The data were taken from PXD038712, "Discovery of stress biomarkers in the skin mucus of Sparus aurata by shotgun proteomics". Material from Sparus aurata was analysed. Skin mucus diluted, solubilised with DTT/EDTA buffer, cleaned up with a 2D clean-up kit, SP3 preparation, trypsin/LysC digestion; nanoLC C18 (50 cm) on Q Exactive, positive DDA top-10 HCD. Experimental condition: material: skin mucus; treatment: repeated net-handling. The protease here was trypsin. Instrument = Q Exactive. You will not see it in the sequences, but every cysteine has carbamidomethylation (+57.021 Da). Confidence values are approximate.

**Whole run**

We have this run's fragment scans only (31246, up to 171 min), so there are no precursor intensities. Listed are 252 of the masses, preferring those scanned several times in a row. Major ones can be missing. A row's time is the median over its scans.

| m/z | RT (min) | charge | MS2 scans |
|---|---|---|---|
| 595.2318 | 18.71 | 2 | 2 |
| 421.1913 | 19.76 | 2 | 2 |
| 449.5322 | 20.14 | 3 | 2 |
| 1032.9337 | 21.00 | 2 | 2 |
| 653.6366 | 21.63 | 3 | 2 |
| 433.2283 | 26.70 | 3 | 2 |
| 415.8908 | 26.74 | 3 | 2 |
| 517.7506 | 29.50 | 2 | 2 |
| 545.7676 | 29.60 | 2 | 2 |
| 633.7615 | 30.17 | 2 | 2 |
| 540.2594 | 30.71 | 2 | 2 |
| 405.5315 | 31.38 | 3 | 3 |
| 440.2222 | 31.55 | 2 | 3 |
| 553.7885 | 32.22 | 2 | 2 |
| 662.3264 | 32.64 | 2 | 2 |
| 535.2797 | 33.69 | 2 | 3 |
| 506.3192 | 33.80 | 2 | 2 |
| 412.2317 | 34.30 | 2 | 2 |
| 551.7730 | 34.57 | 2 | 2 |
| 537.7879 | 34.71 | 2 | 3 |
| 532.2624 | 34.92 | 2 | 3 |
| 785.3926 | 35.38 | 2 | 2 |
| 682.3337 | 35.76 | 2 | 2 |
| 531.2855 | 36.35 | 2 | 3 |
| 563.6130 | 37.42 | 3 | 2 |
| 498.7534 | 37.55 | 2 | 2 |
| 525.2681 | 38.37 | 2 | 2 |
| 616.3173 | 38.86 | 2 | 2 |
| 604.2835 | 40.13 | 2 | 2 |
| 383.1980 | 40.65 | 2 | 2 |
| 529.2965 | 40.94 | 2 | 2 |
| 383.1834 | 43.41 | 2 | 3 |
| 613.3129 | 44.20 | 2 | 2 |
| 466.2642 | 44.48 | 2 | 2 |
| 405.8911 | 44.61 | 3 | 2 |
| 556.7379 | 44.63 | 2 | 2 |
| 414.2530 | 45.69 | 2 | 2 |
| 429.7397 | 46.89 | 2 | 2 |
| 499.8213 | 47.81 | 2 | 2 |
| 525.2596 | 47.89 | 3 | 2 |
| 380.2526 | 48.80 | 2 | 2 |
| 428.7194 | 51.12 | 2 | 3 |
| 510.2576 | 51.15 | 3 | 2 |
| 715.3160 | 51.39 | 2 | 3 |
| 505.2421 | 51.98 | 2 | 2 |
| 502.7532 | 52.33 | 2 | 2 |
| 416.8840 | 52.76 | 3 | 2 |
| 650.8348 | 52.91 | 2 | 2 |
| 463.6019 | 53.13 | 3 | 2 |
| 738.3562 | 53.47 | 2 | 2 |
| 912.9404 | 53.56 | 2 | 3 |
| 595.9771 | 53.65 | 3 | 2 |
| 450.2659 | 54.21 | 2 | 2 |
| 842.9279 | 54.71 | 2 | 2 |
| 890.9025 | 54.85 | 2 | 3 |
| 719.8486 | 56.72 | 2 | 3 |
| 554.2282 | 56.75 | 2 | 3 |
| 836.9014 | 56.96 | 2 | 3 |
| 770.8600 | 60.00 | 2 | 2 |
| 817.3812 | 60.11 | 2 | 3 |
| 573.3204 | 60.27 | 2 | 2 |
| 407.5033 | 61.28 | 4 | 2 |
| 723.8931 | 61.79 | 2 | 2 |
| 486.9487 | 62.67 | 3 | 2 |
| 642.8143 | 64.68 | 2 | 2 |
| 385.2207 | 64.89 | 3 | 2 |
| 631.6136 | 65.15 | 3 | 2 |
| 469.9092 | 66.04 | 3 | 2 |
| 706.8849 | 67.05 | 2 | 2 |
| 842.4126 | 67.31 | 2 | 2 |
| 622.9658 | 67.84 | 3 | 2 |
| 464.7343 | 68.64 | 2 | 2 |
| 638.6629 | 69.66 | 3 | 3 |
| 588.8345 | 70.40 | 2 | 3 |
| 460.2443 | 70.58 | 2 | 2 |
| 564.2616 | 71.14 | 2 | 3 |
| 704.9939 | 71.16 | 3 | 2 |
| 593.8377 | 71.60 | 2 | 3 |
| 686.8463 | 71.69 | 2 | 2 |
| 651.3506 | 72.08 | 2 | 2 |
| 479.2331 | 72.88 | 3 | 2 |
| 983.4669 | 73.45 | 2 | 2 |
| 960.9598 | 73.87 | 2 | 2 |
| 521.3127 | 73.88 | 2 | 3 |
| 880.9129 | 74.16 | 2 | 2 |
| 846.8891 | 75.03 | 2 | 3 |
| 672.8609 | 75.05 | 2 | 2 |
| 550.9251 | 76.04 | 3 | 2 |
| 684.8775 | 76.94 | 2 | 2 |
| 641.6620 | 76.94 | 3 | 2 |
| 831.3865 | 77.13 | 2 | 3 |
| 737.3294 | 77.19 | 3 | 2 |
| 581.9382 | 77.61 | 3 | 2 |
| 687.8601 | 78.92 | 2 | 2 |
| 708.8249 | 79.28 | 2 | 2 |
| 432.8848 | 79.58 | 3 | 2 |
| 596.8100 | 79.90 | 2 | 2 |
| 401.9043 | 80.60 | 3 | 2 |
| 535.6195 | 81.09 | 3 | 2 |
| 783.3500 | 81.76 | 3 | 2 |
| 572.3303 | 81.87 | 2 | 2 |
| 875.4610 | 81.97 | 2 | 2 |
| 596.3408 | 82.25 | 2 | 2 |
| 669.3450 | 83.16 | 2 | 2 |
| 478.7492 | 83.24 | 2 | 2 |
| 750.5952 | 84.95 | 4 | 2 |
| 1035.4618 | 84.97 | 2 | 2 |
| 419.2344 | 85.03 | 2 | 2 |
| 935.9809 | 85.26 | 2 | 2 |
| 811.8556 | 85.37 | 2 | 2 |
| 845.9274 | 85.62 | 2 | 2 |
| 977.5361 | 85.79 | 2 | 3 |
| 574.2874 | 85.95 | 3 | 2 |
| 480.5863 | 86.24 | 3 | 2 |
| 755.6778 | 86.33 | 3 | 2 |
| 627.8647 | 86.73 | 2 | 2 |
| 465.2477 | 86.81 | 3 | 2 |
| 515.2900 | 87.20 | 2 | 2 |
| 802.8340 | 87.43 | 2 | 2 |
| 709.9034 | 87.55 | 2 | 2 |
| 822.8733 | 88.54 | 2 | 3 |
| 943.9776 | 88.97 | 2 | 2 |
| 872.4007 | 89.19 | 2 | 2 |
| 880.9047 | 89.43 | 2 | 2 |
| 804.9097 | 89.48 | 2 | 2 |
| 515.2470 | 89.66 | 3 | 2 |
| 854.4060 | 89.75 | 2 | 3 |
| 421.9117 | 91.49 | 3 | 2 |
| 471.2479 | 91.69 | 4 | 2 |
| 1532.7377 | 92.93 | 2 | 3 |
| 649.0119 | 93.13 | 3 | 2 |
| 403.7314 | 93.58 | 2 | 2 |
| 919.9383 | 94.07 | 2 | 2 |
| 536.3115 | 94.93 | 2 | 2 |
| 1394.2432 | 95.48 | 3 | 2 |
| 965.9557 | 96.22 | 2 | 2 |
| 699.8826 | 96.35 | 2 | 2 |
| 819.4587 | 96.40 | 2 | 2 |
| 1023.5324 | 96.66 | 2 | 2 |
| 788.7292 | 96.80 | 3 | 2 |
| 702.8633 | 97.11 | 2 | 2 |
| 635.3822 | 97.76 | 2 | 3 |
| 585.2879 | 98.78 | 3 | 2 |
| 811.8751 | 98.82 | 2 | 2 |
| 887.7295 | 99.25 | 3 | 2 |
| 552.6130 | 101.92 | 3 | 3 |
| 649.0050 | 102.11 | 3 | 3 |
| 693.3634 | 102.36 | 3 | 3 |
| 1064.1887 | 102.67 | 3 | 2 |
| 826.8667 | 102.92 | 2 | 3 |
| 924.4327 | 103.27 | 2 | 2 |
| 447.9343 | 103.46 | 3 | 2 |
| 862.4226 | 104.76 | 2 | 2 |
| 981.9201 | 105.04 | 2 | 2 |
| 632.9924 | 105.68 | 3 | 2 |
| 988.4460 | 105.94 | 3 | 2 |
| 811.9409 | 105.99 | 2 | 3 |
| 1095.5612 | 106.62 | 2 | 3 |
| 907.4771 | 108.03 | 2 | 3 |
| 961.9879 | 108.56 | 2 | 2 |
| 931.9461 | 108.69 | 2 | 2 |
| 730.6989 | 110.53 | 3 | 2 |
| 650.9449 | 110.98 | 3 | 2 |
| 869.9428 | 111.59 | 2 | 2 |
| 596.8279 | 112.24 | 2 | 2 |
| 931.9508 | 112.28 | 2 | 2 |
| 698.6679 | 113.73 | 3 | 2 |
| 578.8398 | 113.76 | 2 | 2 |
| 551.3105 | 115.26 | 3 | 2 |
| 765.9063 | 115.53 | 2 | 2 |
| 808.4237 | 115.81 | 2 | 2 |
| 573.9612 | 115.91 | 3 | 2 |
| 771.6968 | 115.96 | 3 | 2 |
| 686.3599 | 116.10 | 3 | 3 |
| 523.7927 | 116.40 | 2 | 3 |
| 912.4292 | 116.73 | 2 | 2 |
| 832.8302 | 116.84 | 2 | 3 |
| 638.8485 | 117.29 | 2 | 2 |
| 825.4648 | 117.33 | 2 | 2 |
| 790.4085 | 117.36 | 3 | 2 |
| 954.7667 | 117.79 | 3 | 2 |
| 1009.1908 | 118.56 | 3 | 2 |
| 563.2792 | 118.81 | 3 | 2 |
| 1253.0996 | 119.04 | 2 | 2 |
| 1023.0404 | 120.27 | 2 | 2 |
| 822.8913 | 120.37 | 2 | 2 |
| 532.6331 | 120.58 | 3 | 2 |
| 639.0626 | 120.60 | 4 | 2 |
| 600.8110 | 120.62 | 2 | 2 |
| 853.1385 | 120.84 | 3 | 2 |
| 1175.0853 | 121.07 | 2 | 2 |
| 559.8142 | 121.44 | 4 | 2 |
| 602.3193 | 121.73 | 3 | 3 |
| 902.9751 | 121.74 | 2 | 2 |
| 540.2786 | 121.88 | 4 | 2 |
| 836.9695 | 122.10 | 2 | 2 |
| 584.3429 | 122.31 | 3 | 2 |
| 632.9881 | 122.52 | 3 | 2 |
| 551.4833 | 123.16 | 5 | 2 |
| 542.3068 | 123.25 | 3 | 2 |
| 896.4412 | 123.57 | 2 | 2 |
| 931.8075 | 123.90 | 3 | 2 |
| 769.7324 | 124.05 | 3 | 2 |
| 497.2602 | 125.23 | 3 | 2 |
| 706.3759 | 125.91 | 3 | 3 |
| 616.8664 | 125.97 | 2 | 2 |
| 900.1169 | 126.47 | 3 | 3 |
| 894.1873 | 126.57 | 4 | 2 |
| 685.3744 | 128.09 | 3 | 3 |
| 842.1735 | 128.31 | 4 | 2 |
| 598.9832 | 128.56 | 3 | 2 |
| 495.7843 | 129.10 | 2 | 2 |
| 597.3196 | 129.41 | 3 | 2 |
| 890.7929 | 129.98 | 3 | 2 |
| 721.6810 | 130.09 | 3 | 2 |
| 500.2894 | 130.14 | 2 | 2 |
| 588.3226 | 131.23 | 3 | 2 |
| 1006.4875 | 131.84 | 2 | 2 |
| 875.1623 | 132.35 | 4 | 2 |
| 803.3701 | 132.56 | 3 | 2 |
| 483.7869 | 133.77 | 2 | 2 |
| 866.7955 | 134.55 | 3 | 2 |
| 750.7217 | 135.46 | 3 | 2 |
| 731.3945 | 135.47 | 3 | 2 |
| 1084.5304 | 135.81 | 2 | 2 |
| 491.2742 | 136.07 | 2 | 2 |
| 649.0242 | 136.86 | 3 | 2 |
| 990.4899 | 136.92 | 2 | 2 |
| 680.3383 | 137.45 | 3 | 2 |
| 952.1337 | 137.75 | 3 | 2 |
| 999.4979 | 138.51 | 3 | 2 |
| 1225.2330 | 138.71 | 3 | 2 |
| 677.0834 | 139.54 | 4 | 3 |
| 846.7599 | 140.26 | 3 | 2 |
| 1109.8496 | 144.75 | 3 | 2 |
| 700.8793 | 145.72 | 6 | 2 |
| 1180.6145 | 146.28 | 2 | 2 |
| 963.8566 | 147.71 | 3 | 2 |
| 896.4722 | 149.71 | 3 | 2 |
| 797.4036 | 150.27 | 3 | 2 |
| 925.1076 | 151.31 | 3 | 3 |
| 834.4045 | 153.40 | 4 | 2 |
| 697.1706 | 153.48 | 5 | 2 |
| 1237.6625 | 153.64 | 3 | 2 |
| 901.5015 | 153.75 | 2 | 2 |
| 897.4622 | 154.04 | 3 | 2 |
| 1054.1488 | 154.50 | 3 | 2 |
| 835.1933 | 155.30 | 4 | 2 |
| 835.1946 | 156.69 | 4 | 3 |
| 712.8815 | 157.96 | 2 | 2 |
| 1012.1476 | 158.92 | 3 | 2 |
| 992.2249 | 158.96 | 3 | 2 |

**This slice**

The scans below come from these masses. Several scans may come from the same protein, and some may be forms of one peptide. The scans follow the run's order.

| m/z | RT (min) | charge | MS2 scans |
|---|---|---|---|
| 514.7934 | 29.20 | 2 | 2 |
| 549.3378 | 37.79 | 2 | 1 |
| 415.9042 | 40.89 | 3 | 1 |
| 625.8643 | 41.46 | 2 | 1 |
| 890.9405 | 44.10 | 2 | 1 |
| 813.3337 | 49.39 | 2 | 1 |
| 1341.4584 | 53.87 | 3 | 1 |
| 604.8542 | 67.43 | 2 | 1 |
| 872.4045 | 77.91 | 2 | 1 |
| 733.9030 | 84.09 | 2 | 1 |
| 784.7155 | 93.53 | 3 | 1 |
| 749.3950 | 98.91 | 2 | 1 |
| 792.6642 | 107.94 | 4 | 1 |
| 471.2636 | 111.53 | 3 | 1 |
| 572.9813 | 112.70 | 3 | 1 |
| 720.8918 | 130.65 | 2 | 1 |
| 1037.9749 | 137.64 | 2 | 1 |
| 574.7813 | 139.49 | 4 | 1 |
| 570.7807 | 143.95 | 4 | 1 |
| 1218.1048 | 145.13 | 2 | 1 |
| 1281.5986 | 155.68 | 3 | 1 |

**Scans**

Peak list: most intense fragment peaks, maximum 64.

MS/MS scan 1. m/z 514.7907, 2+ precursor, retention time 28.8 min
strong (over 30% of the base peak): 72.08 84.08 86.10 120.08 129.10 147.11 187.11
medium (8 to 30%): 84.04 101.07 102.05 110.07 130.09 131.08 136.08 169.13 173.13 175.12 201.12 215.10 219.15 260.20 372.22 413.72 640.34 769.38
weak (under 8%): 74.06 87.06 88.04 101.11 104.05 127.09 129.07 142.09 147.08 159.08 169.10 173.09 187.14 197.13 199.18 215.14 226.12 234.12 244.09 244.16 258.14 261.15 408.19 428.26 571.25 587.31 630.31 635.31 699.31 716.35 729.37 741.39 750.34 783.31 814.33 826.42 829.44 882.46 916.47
Peptide matches: unknown

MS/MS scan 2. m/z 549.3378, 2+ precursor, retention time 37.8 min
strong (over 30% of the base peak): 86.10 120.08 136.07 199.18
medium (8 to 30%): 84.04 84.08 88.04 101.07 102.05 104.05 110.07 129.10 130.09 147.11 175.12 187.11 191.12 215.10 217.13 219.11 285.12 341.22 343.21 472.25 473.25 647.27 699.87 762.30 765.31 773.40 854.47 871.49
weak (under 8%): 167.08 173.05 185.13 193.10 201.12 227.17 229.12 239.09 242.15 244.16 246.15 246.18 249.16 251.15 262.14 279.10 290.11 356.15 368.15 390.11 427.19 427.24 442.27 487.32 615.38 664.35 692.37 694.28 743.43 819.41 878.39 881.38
Peptide matches:
  IIQQQLQVK	high
Protein: Signal transducer and activator of transcription (LOC115587839, A0A671V6R4)
Fragment ions: 147.11 is y1 +K, 246.18 is y2 +V, 487.32 is y4 +LQ, 244.16 is y4++, 615.38 is y5 +Q, 743.43 is y6 +Q, 871.49 is y7 +Q, 227.17 is b2 +II, 129.10 is y1-H2O, 130.09 is y1-NH3, 854.47 is y7-NH3, 199.18 is a2, 341.22 is int(LQV), 84.04 is immonium Q-NH3, 84.08 is immonium K-NH3, 86.10 is immonium L/I, 101.07 is immonium Q

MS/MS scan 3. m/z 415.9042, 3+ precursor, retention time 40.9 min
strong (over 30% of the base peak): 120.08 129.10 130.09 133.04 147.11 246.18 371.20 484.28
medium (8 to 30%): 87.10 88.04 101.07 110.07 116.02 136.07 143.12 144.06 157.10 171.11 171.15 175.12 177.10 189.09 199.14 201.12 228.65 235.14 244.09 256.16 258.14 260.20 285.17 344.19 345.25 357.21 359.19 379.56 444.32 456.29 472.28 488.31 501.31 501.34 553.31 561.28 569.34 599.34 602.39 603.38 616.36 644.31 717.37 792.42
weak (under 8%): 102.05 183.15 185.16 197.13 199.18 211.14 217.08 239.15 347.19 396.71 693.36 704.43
Peptide matches:
  VRDLCTGVVVK	high
Protein: Amine oxidase (LOC115589981, A0A671U7Z9)
Fragment ions: 147.11 is y1 +K, 246.18 is y2 +V, 345.25 is y3 +V, 444.32 is y4 +V, 501.34 is y5 +G, 602.39 is y6 +T, 371.20 is b3 +VRD, 484.28 is b4 +L, 644.31 is b5 +C, 129.10 is y1-H2O, 130.09 is y1-NH3, 239.15 is b2-NH3, 120.08 is b2-NH3++, 177.10 is b3-H2O++, 456.29 is a4, 256.16 is int(GVV), 258.14 is int(TGV), 88.04 is immonium D, 133.04 is immonium C(cam)

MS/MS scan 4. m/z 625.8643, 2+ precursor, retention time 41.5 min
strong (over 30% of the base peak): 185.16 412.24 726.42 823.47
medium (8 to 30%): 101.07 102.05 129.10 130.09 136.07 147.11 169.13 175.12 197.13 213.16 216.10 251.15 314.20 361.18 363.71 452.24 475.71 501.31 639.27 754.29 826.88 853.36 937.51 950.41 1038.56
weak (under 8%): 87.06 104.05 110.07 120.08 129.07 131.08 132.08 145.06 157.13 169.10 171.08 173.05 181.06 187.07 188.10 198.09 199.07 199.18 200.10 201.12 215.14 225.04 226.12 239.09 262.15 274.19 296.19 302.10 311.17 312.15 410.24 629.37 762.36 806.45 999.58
Peptide matches:
  VLTNPPQGAVVR	high
Protein: Tumor protein 63 (p63) (TP63, A0A671UWB9)
Fragment ions: 175.12 is y1 +R, 274.19 is y2 +V, 501.31 is y5 +GAV, 629.37 is y6 +Q, 726.42 is y7 +P, 363.71 is y7++, 823.47 is y8 +P, 412.24 is y8++, 937.51 is y9 +N, 1038.56 is y10 +T, 213.16 is b2 +VL, 314.20 is b3 +T, 806.45 is y8-NH3, 296.19 is b3-H2O, 410.24 is b4-H2O, 185.16 is a2, 129.07 is int(GA), 188.10 is int(TN-CO), 197.13 is int(LT-H2O), 198.09 is int(TN-H2O), 215.14 is int(LT), 216.10 is int(TN), 226.12 is int(PQ), 87.06 is immonium N, 101.07 is immonium Q

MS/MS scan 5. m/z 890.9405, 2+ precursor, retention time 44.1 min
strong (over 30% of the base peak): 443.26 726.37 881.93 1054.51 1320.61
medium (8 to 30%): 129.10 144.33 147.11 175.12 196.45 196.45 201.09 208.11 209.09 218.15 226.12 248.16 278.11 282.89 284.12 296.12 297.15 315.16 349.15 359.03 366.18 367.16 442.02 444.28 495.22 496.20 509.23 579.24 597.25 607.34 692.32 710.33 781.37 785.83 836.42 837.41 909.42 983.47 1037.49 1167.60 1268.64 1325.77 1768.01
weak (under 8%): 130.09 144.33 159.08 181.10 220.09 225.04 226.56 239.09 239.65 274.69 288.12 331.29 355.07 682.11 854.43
Peptide matches:
  QPSAETLAEQPGEPQAK	high
Protein: Forkhead box K1 (FOXK1, A0A671U350)
Fragment ions: 147.11 is y1 +K, 218.15 is y2 +A, 443.26 is y4 +PQ, 726.37 is y7 +PGE, 854.43 is y8 +Q, 983.47 is y9 +E, 1054.51 is y10 +A, 1167.60 is y11 +L, 1268.64 is y12 +T, 226.12 is b2 +QP, 129.10 is y1-H2O, 130.09 is y1-NH3, 836.42 is y8-H2O, 837.41 is y8-NH3, 208.11 is b2-H2O, 209.09 is b2-NH3, 296.12 is b3-NH3, 366.18 is b4-H2O, 367.16 is b4-NH3, 495.22 is b5-H2O, 496.20 is b5-NH3, 597.25 is b6-NH3, 710.33 is b7-NH3, 781.37 is b8-NH3, 909.42 is b9-H2O, 1037.49 is b10-H2O, 1320.61 is b13-H2O, 881.93 is prec-H2O++, 159.08 is int(SA), 201.09 is int(AE), 284.12 is int(PGE), 288.12 is int(SAE), 297.15 is int(PQA), 509.23 is int(PGEPQ)

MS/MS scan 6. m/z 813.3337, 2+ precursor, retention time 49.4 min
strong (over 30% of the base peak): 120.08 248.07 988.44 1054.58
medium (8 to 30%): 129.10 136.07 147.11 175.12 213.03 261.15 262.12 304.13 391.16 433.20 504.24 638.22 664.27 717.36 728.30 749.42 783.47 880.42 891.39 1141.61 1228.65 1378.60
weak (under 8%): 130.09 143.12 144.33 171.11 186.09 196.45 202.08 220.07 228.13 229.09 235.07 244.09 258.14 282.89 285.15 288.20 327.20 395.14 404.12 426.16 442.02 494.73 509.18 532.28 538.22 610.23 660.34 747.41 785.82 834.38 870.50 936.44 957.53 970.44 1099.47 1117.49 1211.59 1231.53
Peptide matches:
  SCFNEPGGICAGDGGK	fairly high
Protein: NHL repeat-containing protein 2 (NHLRC2, A0A671X1Z6)
Fragment ions: 147.11 is y1 +K, 261.15 is y3 +GG, 433.20 is y5 +GD, 504.24 is y6 +A, 664.27 is y7 +C, 834.38 is y9 +GI, 891.39 is y10 +G, 988.44 is y11 +P, 494.73 is y11++, 1117.49 is y12 +E, 1231.53 is y13 +N, 1378.60 is y14 +F, 248.07 is b2 +SC, 395.14 is b3 +F, 509.18 is b4 +N, 638.22 is b5 +E, 129.10 is y1-H2O, 130.09 is y1-NH3, 970.44 is y11-H2O, 1099.47 is y12-H2O, 220.07 is a2, 228.13 is int(GGI), 244.09 is int(NE), 262.12 is int(FN), 391.16 is int(FNE), 404.12 is int(CAGD), 120.08 is immonium F
Probably co-isolated: GINNSSPSSPPTTVIR [z=2] - 171.11 is b2, 175.12 is y1, 285.15 is b3, 288.20 is y2, 783.47 is y7, 870.50 is y8, 957.53 is y9, 1054.58 is y10, 1141.61 is y11, 1228.65 is y12

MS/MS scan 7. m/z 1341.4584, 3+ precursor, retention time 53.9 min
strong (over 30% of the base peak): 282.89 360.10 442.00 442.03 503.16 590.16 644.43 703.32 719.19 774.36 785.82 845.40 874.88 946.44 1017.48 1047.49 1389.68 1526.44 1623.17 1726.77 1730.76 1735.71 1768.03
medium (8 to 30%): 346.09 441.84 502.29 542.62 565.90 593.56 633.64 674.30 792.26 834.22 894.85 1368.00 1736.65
Peptide matches:
  GKVDSESAATADDDDEEEDEEEEGEDEEDDDDEDDE via the M+1 peak	low
Protein: High mobility group box 1b (hmgb1b, A0A671Y0Q5), if the peptide is right
Fragment ions: 1526.44 is y13, 703.32 is b7, 774.36 is b8 +A, 845.40 is b9 +A, 946.44 is b10 +T, 1017.48 is b11 +A, 360.10 is y3-H2O, 719.19 is y6-H2O, 834.22 is y7-H2O, 346.09 is int(DDD), 503.16 is int(DEEE)

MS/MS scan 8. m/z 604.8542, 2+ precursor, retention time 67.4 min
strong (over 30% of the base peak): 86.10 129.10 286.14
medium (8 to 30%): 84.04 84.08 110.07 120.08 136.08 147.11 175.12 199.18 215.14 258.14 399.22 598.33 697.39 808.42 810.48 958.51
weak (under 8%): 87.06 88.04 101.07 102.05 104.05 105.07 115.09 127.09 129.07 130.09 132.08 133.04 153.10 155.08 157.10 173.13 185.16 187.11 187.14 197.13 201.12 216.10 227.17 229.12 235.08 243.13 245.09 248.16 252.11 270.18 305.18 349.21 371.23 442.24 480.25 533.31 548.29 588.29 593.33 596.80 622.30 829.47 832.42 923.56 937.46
Peptide matches:
  DGLIIVGVHSAK	high
Protein: NHL repeat-containing protein 2 (NHLRC2, A0A671X1Z6)
Fragment ions: 147.11 is y1 +K, 305.18 is y3 +SA, 442.24 is y4 +H, 598.33 is y6 +GV, 697.39 is y7 +V, 810.48 is y8 +I, 923.56 is y9 +I, 286.14 is b3 +DGL, 399.22 is b4 +I, 129.10 is y1-H2O, 130.09 is y1-NH3, 201.12 is y2-NH3, 88.04 is a1, 258.14 is a3, 371.23 is a4, 157.10 is int(VG), 199.18 is int(LI-CO), 227.17 is int(LI), 270.18 is int(IVG), 84.08 is immonium K-NH3, 86.10 is immonium L/I, 110.07 is immonium H

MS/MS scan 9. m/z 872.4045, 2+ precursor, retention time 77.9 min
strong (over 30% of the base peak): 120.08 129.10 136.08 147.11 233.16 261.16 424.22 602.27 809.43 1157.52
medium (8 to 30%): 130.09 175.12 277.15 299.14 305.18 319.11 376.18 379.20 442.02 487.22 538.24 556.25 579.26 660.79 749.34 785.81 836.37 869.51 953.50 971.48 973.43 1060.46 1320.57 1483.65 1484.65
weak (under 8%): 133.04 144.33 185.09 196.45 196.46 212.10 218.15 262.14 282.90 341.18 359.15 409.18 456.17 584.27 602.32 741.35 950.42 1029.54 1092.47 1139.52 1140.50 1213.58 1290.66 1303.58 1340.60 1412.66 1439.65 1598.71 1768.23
Peptide matches:
  FIYYPSHSFPENDK	high
Protein: Amine oxidase (LOC115589981, A0A671U7Z9)
Fragment ions: 147.11 is y1 +K, 262.14 is y2 +D, 376.18 is y3 +N, 602.27 is y5 +PE, 749.34 is y6 +F, 836.37 is y7 +S, 973.43 is y8 +H, 487.22 is y8++, 1060.46 is y9 +S, 1157.52 is y10 +P, 579.26 is y10++, 1320.57 is y11 +Y, 660.79 is y11++, 1483.65 is y12 +Y, 261.16 is b2 +FI, 424.22 is b3 +Y, 129.10 is y1-H2O, 130.09 is y1-NH3, 359.15 is y3-NH3, 584.27 is y5-H2O, 1139.52 is y10-H2O, 233.16 is a2, 185.09 is int(PS), 277.15 is int(IY), 409.18 is int(PSHS), 456.17 is int(PEND), 556.25 is int(PSHSF), 120.08 is immonium F, 136.08 is immonium Y, 1484.65 is y12 iso1

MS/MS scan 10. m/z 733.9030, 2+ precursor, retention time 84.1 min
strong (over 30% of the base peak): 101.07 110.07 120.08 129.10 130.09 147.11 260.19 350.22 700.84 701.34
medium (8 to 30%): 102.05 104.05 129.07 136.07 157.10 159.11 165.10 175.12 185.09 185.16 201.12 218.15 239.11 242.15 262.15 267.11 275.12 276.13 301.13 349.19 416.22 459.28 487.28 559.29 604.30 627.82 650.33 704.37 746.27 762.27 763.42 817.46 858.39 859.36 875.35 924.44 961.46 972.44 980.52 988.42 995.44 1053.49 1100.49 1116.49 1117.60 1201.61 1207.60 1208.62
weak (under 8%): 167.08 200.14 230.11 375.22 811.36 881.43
Peptide matches:
  IVHHYISELDIK	high
Protein: Amine oxidase (LOC115589981, A0A671U7Z9)
Fragment ions: 147.11 is y1 +K, 260.19 is y2 +I, 375.22 is y3 +D, 704.37 is y6 +SEL, 817.46 is y7 +I, 980.52 is y8 +Y, 559.29 is y9++ +H, 627.82 is y10++ +H, 350.22 is b3 +IVH, 487.28 is b4 +H, 650.33 is b5 +Y, 763.42 is b6 +I, 1207.60 is b10, 604.30 is b10++, 129.10 is y1-H2O, 130.09 is y1-NH3, 185.16 is a2, 459.28 is a4, 201.12 is int(IS), 275.12 is int(HH), 301.13 is int(HY), 102.05 is immonium E, 110.07 is immonium H, 136.07 is immonium Y

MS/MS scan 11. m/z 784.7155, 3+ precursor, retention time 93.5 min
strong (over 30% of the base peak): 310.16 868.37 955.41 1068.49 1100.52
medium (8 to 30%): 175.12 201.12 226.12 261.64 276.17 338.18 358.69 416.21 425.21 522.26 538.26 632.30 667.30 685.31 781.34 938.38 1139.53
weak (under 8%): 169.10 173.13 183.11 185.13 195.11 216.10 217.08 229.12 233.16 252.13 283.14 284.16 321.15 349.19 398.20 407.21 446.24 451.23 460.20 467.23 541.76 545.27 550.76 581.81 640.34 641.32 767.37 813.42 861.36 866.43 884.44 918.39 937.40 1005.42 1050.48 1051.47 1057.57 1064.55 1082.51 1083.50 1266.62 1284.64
Peptide matches:
  SLHSPPPGQQGFSHLQSEYQK	very low
Protein: TOX high mobility group box family member 2 (TOX2, A0A671WUG7), if the peptide is right
Fragment ions: 201.12 is b2 +SL, 338.18 is b3 +H, 425.21 is b4 +S, 522.26 is b5 +P, 261.64 is b5++, 310.16 is b6++ +P, 358.69 is b7++ +P, 451.23 is b9++ +GQ, 183.11 is b2-H2O, 173.13 is a2, 252.13 is int(PPG), 283.14 is int(PGQ), 349.19 is int(PPPG)

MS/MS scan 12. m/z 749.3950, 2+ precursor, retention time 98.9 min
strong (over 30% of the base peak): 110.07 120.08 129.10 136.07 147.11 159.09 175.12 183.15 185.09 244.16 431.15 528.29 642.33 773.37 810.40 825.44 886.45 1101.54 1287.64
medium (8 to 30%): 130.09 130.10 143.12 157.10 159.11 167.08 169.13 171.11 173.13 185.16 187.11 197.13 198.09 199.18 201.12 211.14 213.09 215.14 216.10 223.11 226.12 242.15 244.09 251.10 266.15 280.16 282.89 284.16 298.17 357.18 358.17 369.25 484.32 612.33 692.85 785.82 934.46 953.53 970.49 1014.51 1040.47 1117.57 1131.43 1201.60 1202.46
Peptide matches:
  LPSVSQLMNPQQR	high
Protein: Tumor protein 63 (p63) (TP63, A0A671UWB9)
Fragment ions: 175.12 is y1 +R, 528.29 is y4 +PQQ, 642.33 is y5 +N, 773.37 is y6 +M, 886.45 is y7 +L, 1014.51 is y8 +Q, 1101.54 is y9 +S, 1287.64 is y11 +SV, 692.85 is y12++ +P, 211.14 is b2 +LP, 298.17 is b3 +S, 612.33 is b6 +VSQ, 970.49 is b9 +LMN, 280.16 is b3-H2O, 183.15 is a2, 266.15 is int(PSV-H2O), 284.16 is int(PSV)

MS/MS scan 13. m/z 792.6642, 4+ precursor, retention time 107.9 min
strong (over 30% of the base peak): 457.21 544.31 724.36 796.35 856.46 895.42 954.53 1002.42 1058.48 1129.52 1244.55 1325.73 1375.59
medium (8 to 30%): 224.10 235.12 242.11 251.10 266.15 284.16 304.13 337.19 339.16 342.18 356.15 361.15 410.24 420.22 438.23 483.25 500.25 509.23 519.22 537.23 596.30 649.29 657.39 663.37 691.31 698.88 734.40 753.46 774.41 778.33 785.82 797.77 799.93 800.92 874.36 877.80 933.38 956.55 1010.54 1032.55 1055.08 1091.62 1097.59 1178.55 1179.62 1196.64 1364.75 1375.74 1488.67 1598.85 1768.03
Peptide matches:
  YSQSAPGSPVSAQPVIMAAPHHPSILPSGVGK	fairly high
Protein: Forkhead box K1 (FOXK1, A0A671U350)
Fragment ions: 544.31 is y6, 657.39 is y7 +L, 1091.62 is y11, 1325.73 is y13 +PH, 663.37 is y13++, 698.88 is y14++ +A, 734.40 is y15++ +A, 1598.85 is y16 +M, 799.93 is y16++, 856.46 is y17++ +I, 954.53 is y19++ +PV, 1097.59 is y22++ +SAQ, 877.80 is y27+++, 251.10 is b2 +YS, 537.23 is b5 +QSA, 691.31 is b7 +PG, 778.33 is b8 +S, 361.15 is b3-H2O, 519.22 is b5-H2O, 509.23 is a5, 224.10 is int(PGS-H2O), 242.11 is int(PGS), 266.15 is int(SPV-H2O), 284.16 is int(SPV), 339.16 is int(PGSP), 438.23 is int(PGSPV), 483.25 is int(PVSAQ)

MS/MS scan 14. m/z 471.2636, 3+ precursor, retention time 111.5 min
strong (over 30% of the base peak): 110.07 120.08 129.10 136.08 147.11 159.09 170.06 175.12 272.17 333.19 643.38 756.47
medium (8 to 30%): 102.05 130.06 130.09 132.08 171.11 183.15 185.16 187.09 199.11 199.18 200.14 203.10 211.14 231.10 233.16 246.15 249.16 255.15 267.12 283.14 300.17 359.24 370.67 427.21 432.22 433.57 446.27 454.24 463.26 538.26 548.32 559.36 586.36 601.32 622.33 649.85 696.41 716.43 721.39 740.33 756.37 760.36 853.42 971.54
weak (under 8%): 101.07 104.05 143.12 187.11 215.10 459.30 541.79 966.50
Peptide matches:
  IPTEFQHIIWK	high
Protein: Tumor protein 63 (p63) (TP63, A0A671UWB9)
Fragment ions: 147.11 is y1 +K, 333.19 is y2 +W, 446.27 is y3 +I, 559.36 is y4 +I, 696.41 is y5 +H, 971.54 is y7 +FQ, 601.32 is y9++ +TE, 649.85 is y10++ +P, 433.57 is y10+++, 211.14 is b2 +IP, 853.42 is b7, 427.21 is b7++, 966.50 is b8 +I, 129.10 is y1-H2O, 130.09 is y1-NH3, 541.79 is y8-H2O++, 183.15 is a2, 740.33 is int(PTEFQH), 101.07 is immonium Q, 102.05 is immonium E, 110.07 is immonium H, 120.08 is immonium F, 159.09 is immonium W

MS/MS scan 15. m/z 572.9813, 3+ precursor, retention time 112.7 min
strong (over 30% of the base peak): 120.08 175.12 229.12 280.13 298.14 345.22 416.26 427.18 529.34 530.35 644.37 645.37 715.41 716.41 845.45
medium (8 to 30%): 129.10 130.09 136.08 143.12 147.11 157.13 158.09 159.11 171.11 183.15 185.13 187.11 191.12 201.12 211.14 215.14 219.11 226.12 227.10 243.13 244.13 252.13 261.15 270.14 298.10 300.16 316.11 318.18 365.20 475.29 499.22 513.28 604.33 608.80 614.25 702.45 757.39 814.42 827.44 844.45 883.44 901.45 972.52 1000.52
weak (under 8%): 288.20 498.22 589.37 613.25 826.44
Peptide matches:
  GAVREPFGSVLETLNK	high
Protein: NAD(P)H-hydrate epimerase (NAXE, A0A671Z005)
Fragment ions: 147.11 is y1 +K, 261.15 is y2 +N, 475.29 is y4 +TL, 604.33 is y5 +E, 513.28 is b5, 757.39 is b7 +PF, 814.42 is b8 +G, 901.45 is b9 +S, 1000.52 is b10 +V, 129.10 is y1-H2O, 130.09 is y1-NH3, 244.13 is y2-NH3, 883.44 is b9-H2O, 972.52 is a10, 120.08 is immonium F

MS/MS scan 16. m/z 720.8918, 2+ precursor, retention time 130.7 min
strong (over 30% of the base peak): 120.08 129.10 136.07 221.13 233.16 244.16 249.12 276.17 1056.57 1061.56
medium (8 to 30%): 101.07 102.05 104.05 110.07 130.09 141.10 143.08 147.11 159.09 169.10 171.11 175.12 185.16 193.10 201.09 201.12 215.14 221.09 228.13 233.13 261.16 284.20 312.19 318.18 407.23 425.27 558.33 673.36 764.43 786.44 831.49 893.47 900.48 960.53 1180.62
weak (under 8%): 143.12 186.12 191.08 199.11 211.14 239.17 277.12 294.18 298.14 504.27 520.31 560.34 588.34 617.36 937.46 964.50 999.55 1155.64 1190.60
Peptide matches:
  LFGYEPTILYPK	high
Protein: NAD(P)H-hydrate epimerase (NAXE, A0A671Z005)
Fragment ions: 147.11 is y1 +K, 244.16 is y2 +P, 407.23 is y3 +Y, 520.31 is y4 +L, 831.49 is y7 +PTI, 960.53 is y8 +E, 1180.62 is y10 +GY, 261.16 is b2 +LF, 318.18 is b3 +G, 129.10 is y1-H2O, 130.09 is y1-NH3, 233.16 is a2, 294.18 is int(PTI-H2O), 312.19 is int(PTI), 425.27 is int(PTIL), 588.34 is int(PTILY), 102.05 is immonium E, 120.08 is immonium F, 136.07 is immonium Y
Probably co-isolated: TFEPAEFIIDTR [z=2] - 175.12 is y1, 249.12 is b2, 276.17 is y2, 504.27 is y4, 617.36 is y5, 764.43 is y6, 893.47 is y7, 964.50 is y8, 1061.56 is y9, 1190.60 is y10

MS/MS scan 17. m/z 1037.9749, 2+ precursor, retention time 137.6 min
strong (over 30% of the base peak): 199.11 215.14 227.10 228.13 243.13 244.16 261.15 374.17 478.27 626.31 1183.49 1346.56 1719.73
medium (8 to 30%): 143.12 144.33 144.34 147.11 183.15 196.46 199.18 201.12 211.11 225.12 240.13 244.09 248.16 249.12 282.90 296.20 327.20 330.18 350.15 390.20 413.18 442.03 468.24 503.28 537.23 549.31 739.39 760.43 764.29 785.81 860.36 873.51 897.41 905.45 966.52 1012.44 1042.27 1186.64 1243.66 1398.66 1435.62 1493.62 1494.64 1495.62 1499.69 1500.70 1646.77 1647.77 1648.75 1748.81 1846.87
Peptide matches:
  ELIPEFYGNDCSFLENK	high
Protein: Neutral sphingomyelinase activation associated factor (NSMAF, A0A671UKN2)
Fragment ions: 147.11 is y1 +K, 261.15 is y2 +N, 390.20 is y3 +E, 503.28 is y4 +L, 897.41 is y7 +CSF, 1012.44 is y8 +D, 1183.49 is y10 +GN, 1346.56 is y11 +Y, 1493.62 is y12 +F, 1719.73 is y14 +PE, 860.36 is y14++, 243.13 is b2 +EL, 225.12 is b2-H2O, 215.14 is a2, 374.17 is int(PEF), 537.23 is int(PEFY), 1494.64 is y12 iso1

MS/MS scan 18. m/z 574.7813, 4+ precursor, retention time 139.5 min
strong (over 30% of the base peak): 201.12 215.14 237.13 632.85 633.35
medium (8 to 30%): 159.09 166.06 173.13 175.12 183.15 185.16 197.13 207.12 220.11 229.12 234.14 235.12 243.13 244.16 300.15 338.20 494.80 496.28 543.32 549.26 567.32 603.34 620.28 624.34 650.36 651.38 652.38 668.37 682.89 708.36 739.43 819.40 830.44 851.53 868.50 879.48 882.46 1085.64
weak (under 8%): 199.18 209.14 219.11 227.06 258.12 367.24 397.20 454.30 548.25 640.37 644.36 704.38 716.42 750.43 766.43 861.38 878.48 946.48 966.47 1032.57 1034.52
Peptide matches:
  VHFAGEHTAFPHAWIETAM(+15.99)K	low
Protein: Amine oxidase (LOC115589981, A0A671U7Z9), if the peptide is right
Fragment ions: 708.36 is y6, 237.13 is b2 +VH, 549.26 is b10++, 966.47 is b17++, 644.36 is y6-CH4SO, 830.44 is y7-CH4SO, 819.40 is y14-H2O++, 209.14 is a2, 159.09 is immonium W

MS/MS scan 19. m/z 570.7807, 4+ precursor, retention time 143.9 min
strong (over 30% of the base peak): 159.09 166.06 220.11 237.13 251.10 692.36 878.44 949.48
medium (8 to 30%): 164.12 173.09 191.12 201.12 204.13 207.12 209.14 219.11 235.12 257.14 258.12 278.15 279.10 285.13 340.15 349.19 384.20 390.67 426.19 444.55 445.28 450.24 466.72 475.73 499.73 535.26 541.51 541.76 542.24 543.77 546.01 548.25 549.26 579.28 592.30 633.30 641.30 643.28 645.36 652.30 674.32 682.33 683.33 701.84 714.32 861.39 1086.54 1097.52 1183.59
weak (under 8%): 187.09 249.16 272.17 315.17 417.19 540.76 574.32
Peptide matches:
  VHFAGEHTAFPHAWIETAMK	high
Protein: Amine oxidase (LOC115589981, A0A671U7Z9)
Fragment ions: 278.15 is y2 +MK, 349.19 is y3 +A, 450.24 is y4 +T, 579.28 is y5 +E, 692.36 is y6 +I, 878.44 is y7 +W, 949.48 is y8 +A, 1086.54 is y9 +H, 543.77 is y9++, 1183.59 is y10 +P, 592.30 is y10++, 546.01 is y19++++, 237.13 is b2 +VH, 384.20 is b3 +F, 641.30 is b6 +AGE, 475.73 is b9++ +HTA, 1097.52 is b10 +F, 549.26 is b10++, 444.55 is b12+++ +PH, 701.84 is b13++ +A, 535.26 is y9-NH3++, 466.72 is b9-H2O++, 209.14 is a2, 173.09 is int(TA), 191.12 is int(FA-CO), 207.12 is int(PH-CO), 219.11 is int(FA), 235.12 is int(PH), 257.14 is int(HF-CO), 258.12 is int(AW), 285.13 is int(HF), 159.09 is immonium W

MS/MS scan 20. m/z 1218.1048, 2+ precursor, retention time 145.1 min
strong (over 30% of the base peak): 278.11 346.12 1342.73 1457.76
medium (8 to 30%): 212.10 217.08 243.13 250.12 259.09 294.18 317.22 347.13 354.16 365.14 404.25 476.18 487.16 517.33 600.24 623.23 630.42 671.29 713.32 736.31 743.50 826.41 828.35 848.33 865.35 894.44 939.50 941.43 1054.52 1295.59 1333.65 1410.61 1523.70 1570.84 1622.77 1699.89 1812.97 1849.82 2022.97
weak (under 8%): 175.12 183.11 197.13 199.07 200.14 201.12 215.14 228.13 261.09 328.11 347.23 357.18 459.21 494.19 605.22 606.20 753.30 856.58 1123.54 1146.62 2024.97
Peptide matches:
  NYSEELELDPNCDILLLSAVK	high
Protein: Interferon-induced protein 44-like (LOC115591089, A0A671V4W5)
Fragment ions: 317.22 is y3 +AVK, 404.25 is y4 +S, 517.33 is y5 +L, 630.42 is y6 +L, 743.50 is y7 +L, 856.58 is y8 +I, 1342.73 is y12, 1457.76 is y13 +D, 1570.84 is y14 +L, 1699.89 is y15 +E, 1812.97 is y16 +L, 278.11 is b2 +NY, 365.14 is b3 +S, 494.19 is b4 +E, 623.23 is b5 +E, 736.31 is b6 +L, 865.35 is b7 +E, 261.09 is b2-NH3, 347.13 is b3-H2O, 476.18 is b4-H2O, 605.22 is b5-H2O, 606.20 is b5-NH3, 848.33 is b7-NH3, 250.12 is a2, 183.11 is int(LS-H2O), 199.07 is int(SE-H2O), 201.12 is int(LS), 212.10 is int(PN), 215.14 is int(EL-CO), 217.08 is int(SE), 243.13 is int(EL), 259.09 is int(EE), 328.11 is int(SEE-H2O), 346.12 is int(SEE), 459.21 is int(SEEL), 487.16 is int(DPNC), 600.24 is int(PNCDI), 713.32 is int(PNCDIL)

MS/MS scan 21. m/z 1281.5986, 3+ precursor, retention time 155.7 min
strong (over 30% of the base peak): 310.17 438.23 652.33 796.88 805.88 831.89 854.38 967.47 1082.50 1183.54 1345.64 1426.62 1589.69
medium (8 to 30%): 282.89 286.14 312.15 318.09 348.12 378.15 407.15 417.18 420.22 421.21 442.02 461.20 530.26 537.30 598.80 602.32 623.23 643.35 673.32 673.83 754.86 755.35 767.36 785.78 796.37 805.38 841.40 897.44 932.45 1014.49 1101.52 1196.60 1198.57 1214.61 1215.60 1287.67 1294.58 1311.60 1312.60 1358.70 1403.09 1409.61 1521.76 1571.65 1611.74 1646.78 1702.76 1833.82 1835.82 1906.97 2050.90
Peptide matches:
  MIGDLLNEQSLMYTALSEMIYDQTDISDDVQYK	high
Protein: Amine oxidase (LOC115589981, A0A671U7Z9)
Fragment ions: 310.17 is y2 +YK, 438.23 is y3 +Q, 537.30 is y4 +V, 652.33 is y5 +D, 767.36 is y6 +D, 854.38 is y7 +S, 967.47 is y8 +I, 1082.50 is y9 +D, 1183.54 is y10 +T, 1311.60 is y11 +Q, 1426.62 is y12 +D, 1589.69 is y13 +Y, 1702.76 is y14 +I, 1833.82 is y15 +M, 417.18 is b4, 530.26 is b5 +L, 643.35 is b6 +L, 1014.49 is b9 +NEQ, 1101.52 is b10 +S, 1214.61 is b11 +L, 1345.64 is b12 +M, 420.22 is y3-H2O, 421.21 is y3-NH3, 1294.58 is y11-NH3, 1409.61 is y12-NH3, 1196.60 is b11-H2O, 286.14 is int(IGD), 318.09 is int(SDD), 348.12 is int(SEM), 407.15 is int(YDQ), 461.20 is int(LSEM), 1215.60 is b11 iso1, 1312.60 is y11 iso1

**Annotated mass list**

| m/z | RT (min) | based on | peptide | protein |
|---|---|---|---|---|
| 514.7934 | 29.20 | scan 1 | no label | - |
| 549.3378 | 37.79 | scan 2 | IIQQQLQVK | Signal transducer and activator of transcription (A0A671V6R4) |
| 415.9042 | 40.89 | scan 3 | VRDLCTGVVVK | Amine oxidase (A0A671U7Z9) |
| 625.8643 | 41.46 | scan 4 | VLTNPPQGAVVR | TP63 |
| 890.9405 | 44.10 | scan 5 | QPSAETLAEQPGEPQAK | FOXK1 |
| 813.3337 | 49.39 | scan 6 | SCFNEPGGICAGDGGK | NHLRC2 |
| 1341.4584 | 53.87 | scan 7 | GKVDSESAATADDDDEEEDEEEEGEDEEDDDDEDDE via the M+1 peak (uncertain) | hmgb1b, if the peptide is right |
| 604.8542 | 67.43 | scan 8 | DGLIIVGVHSAK | NHLRC2 |
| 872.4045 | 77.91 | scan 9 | FIYYPSHSFPENDK | Amine oxidase (A0A671U7Z9) |
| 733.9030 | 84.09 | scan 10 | IVHHYISELDIK | Amine oxidase (A0A671U7Z9) |
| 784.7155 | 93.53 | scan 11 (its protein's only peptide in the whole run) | SLHSPPPGQQGFSHLQSEYQK (only a guess) | TOX2, if the peptide is right (rests on one peptide) |
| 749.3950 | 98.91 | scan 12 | LPSVSQLMNPQQR | TP63 |
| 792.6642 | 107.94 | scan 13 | YSQSAPGSPVSAQPVIMAAPHHPSILPSGVGK | FOXK1 |
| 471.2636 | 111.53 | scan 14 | IPTEFQHIIWK | TP63 |
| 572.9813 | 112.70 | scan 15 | GAVREPFGSVLETLNK | NAXE |
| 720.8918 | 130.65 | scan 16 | LFGYEPTILYPK | NAXE |
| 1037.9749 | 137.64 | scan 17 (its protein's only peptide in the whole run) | ELIPEFYGNDCSFLENK | NSMAF (rests on one peptide) |
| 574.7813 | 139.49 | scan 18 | VHFAGEHTAFPHAWIETAM(+15.99)K (uncertain) | Amine oxidase (A0A671U7Z9), if the peptide is right |
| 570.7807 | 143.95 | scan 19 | VHFAGEHTAFPHAWIETAMK | Amine oxidase (A0A671U7Z9) |
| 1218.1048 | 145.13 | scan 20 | NYSEELELDPNCDILLLSAVK | Interferon-induced protein 44-like (A0A671V4W5) |
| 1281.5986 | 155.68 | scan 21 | MIGDLLNEQSLMYTALSEMIYDQTDISDDVQYK | Amine oxidase (A0A671U7Z9) |

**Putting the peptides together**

- Scans 3, 9, 10, 19 and 21: 5 peptides of Amine oxidase (LOC115589981, A0A671U7Z9). These scans cover residues 138-149, 243-275, 397-410, 451-461 and 495-514 of its 542 residues. Scan 18 may belong here too.
- Scans 4, 12 and 14: 3 peptides of Tumor protein 63 (p63) (TP63, A0A671UWB9). These scans cover residues 214-225, 467-479 and 579-589 of its 670 residues.
- Scans 5 and 13: 2 peptides of Forkhead box K1 (FOXK1, A0A671U350). These scans cover residues 453-484 and 622-638 of its 675 residues.
- Scans 6 and 8: 2 peptides of NHL repeat-containing protein 2 (NHLRC2, A0A671X1Z6). These scans cover residues 106-117 and 522-537 of its 719 residues.
- Scans 15 and 16: 2 peptides of NAD(P)H-hydrate epimerase (NAXE, A0A671Z005). These scans cover residues 130-141 and 190-205 of its 283 residues.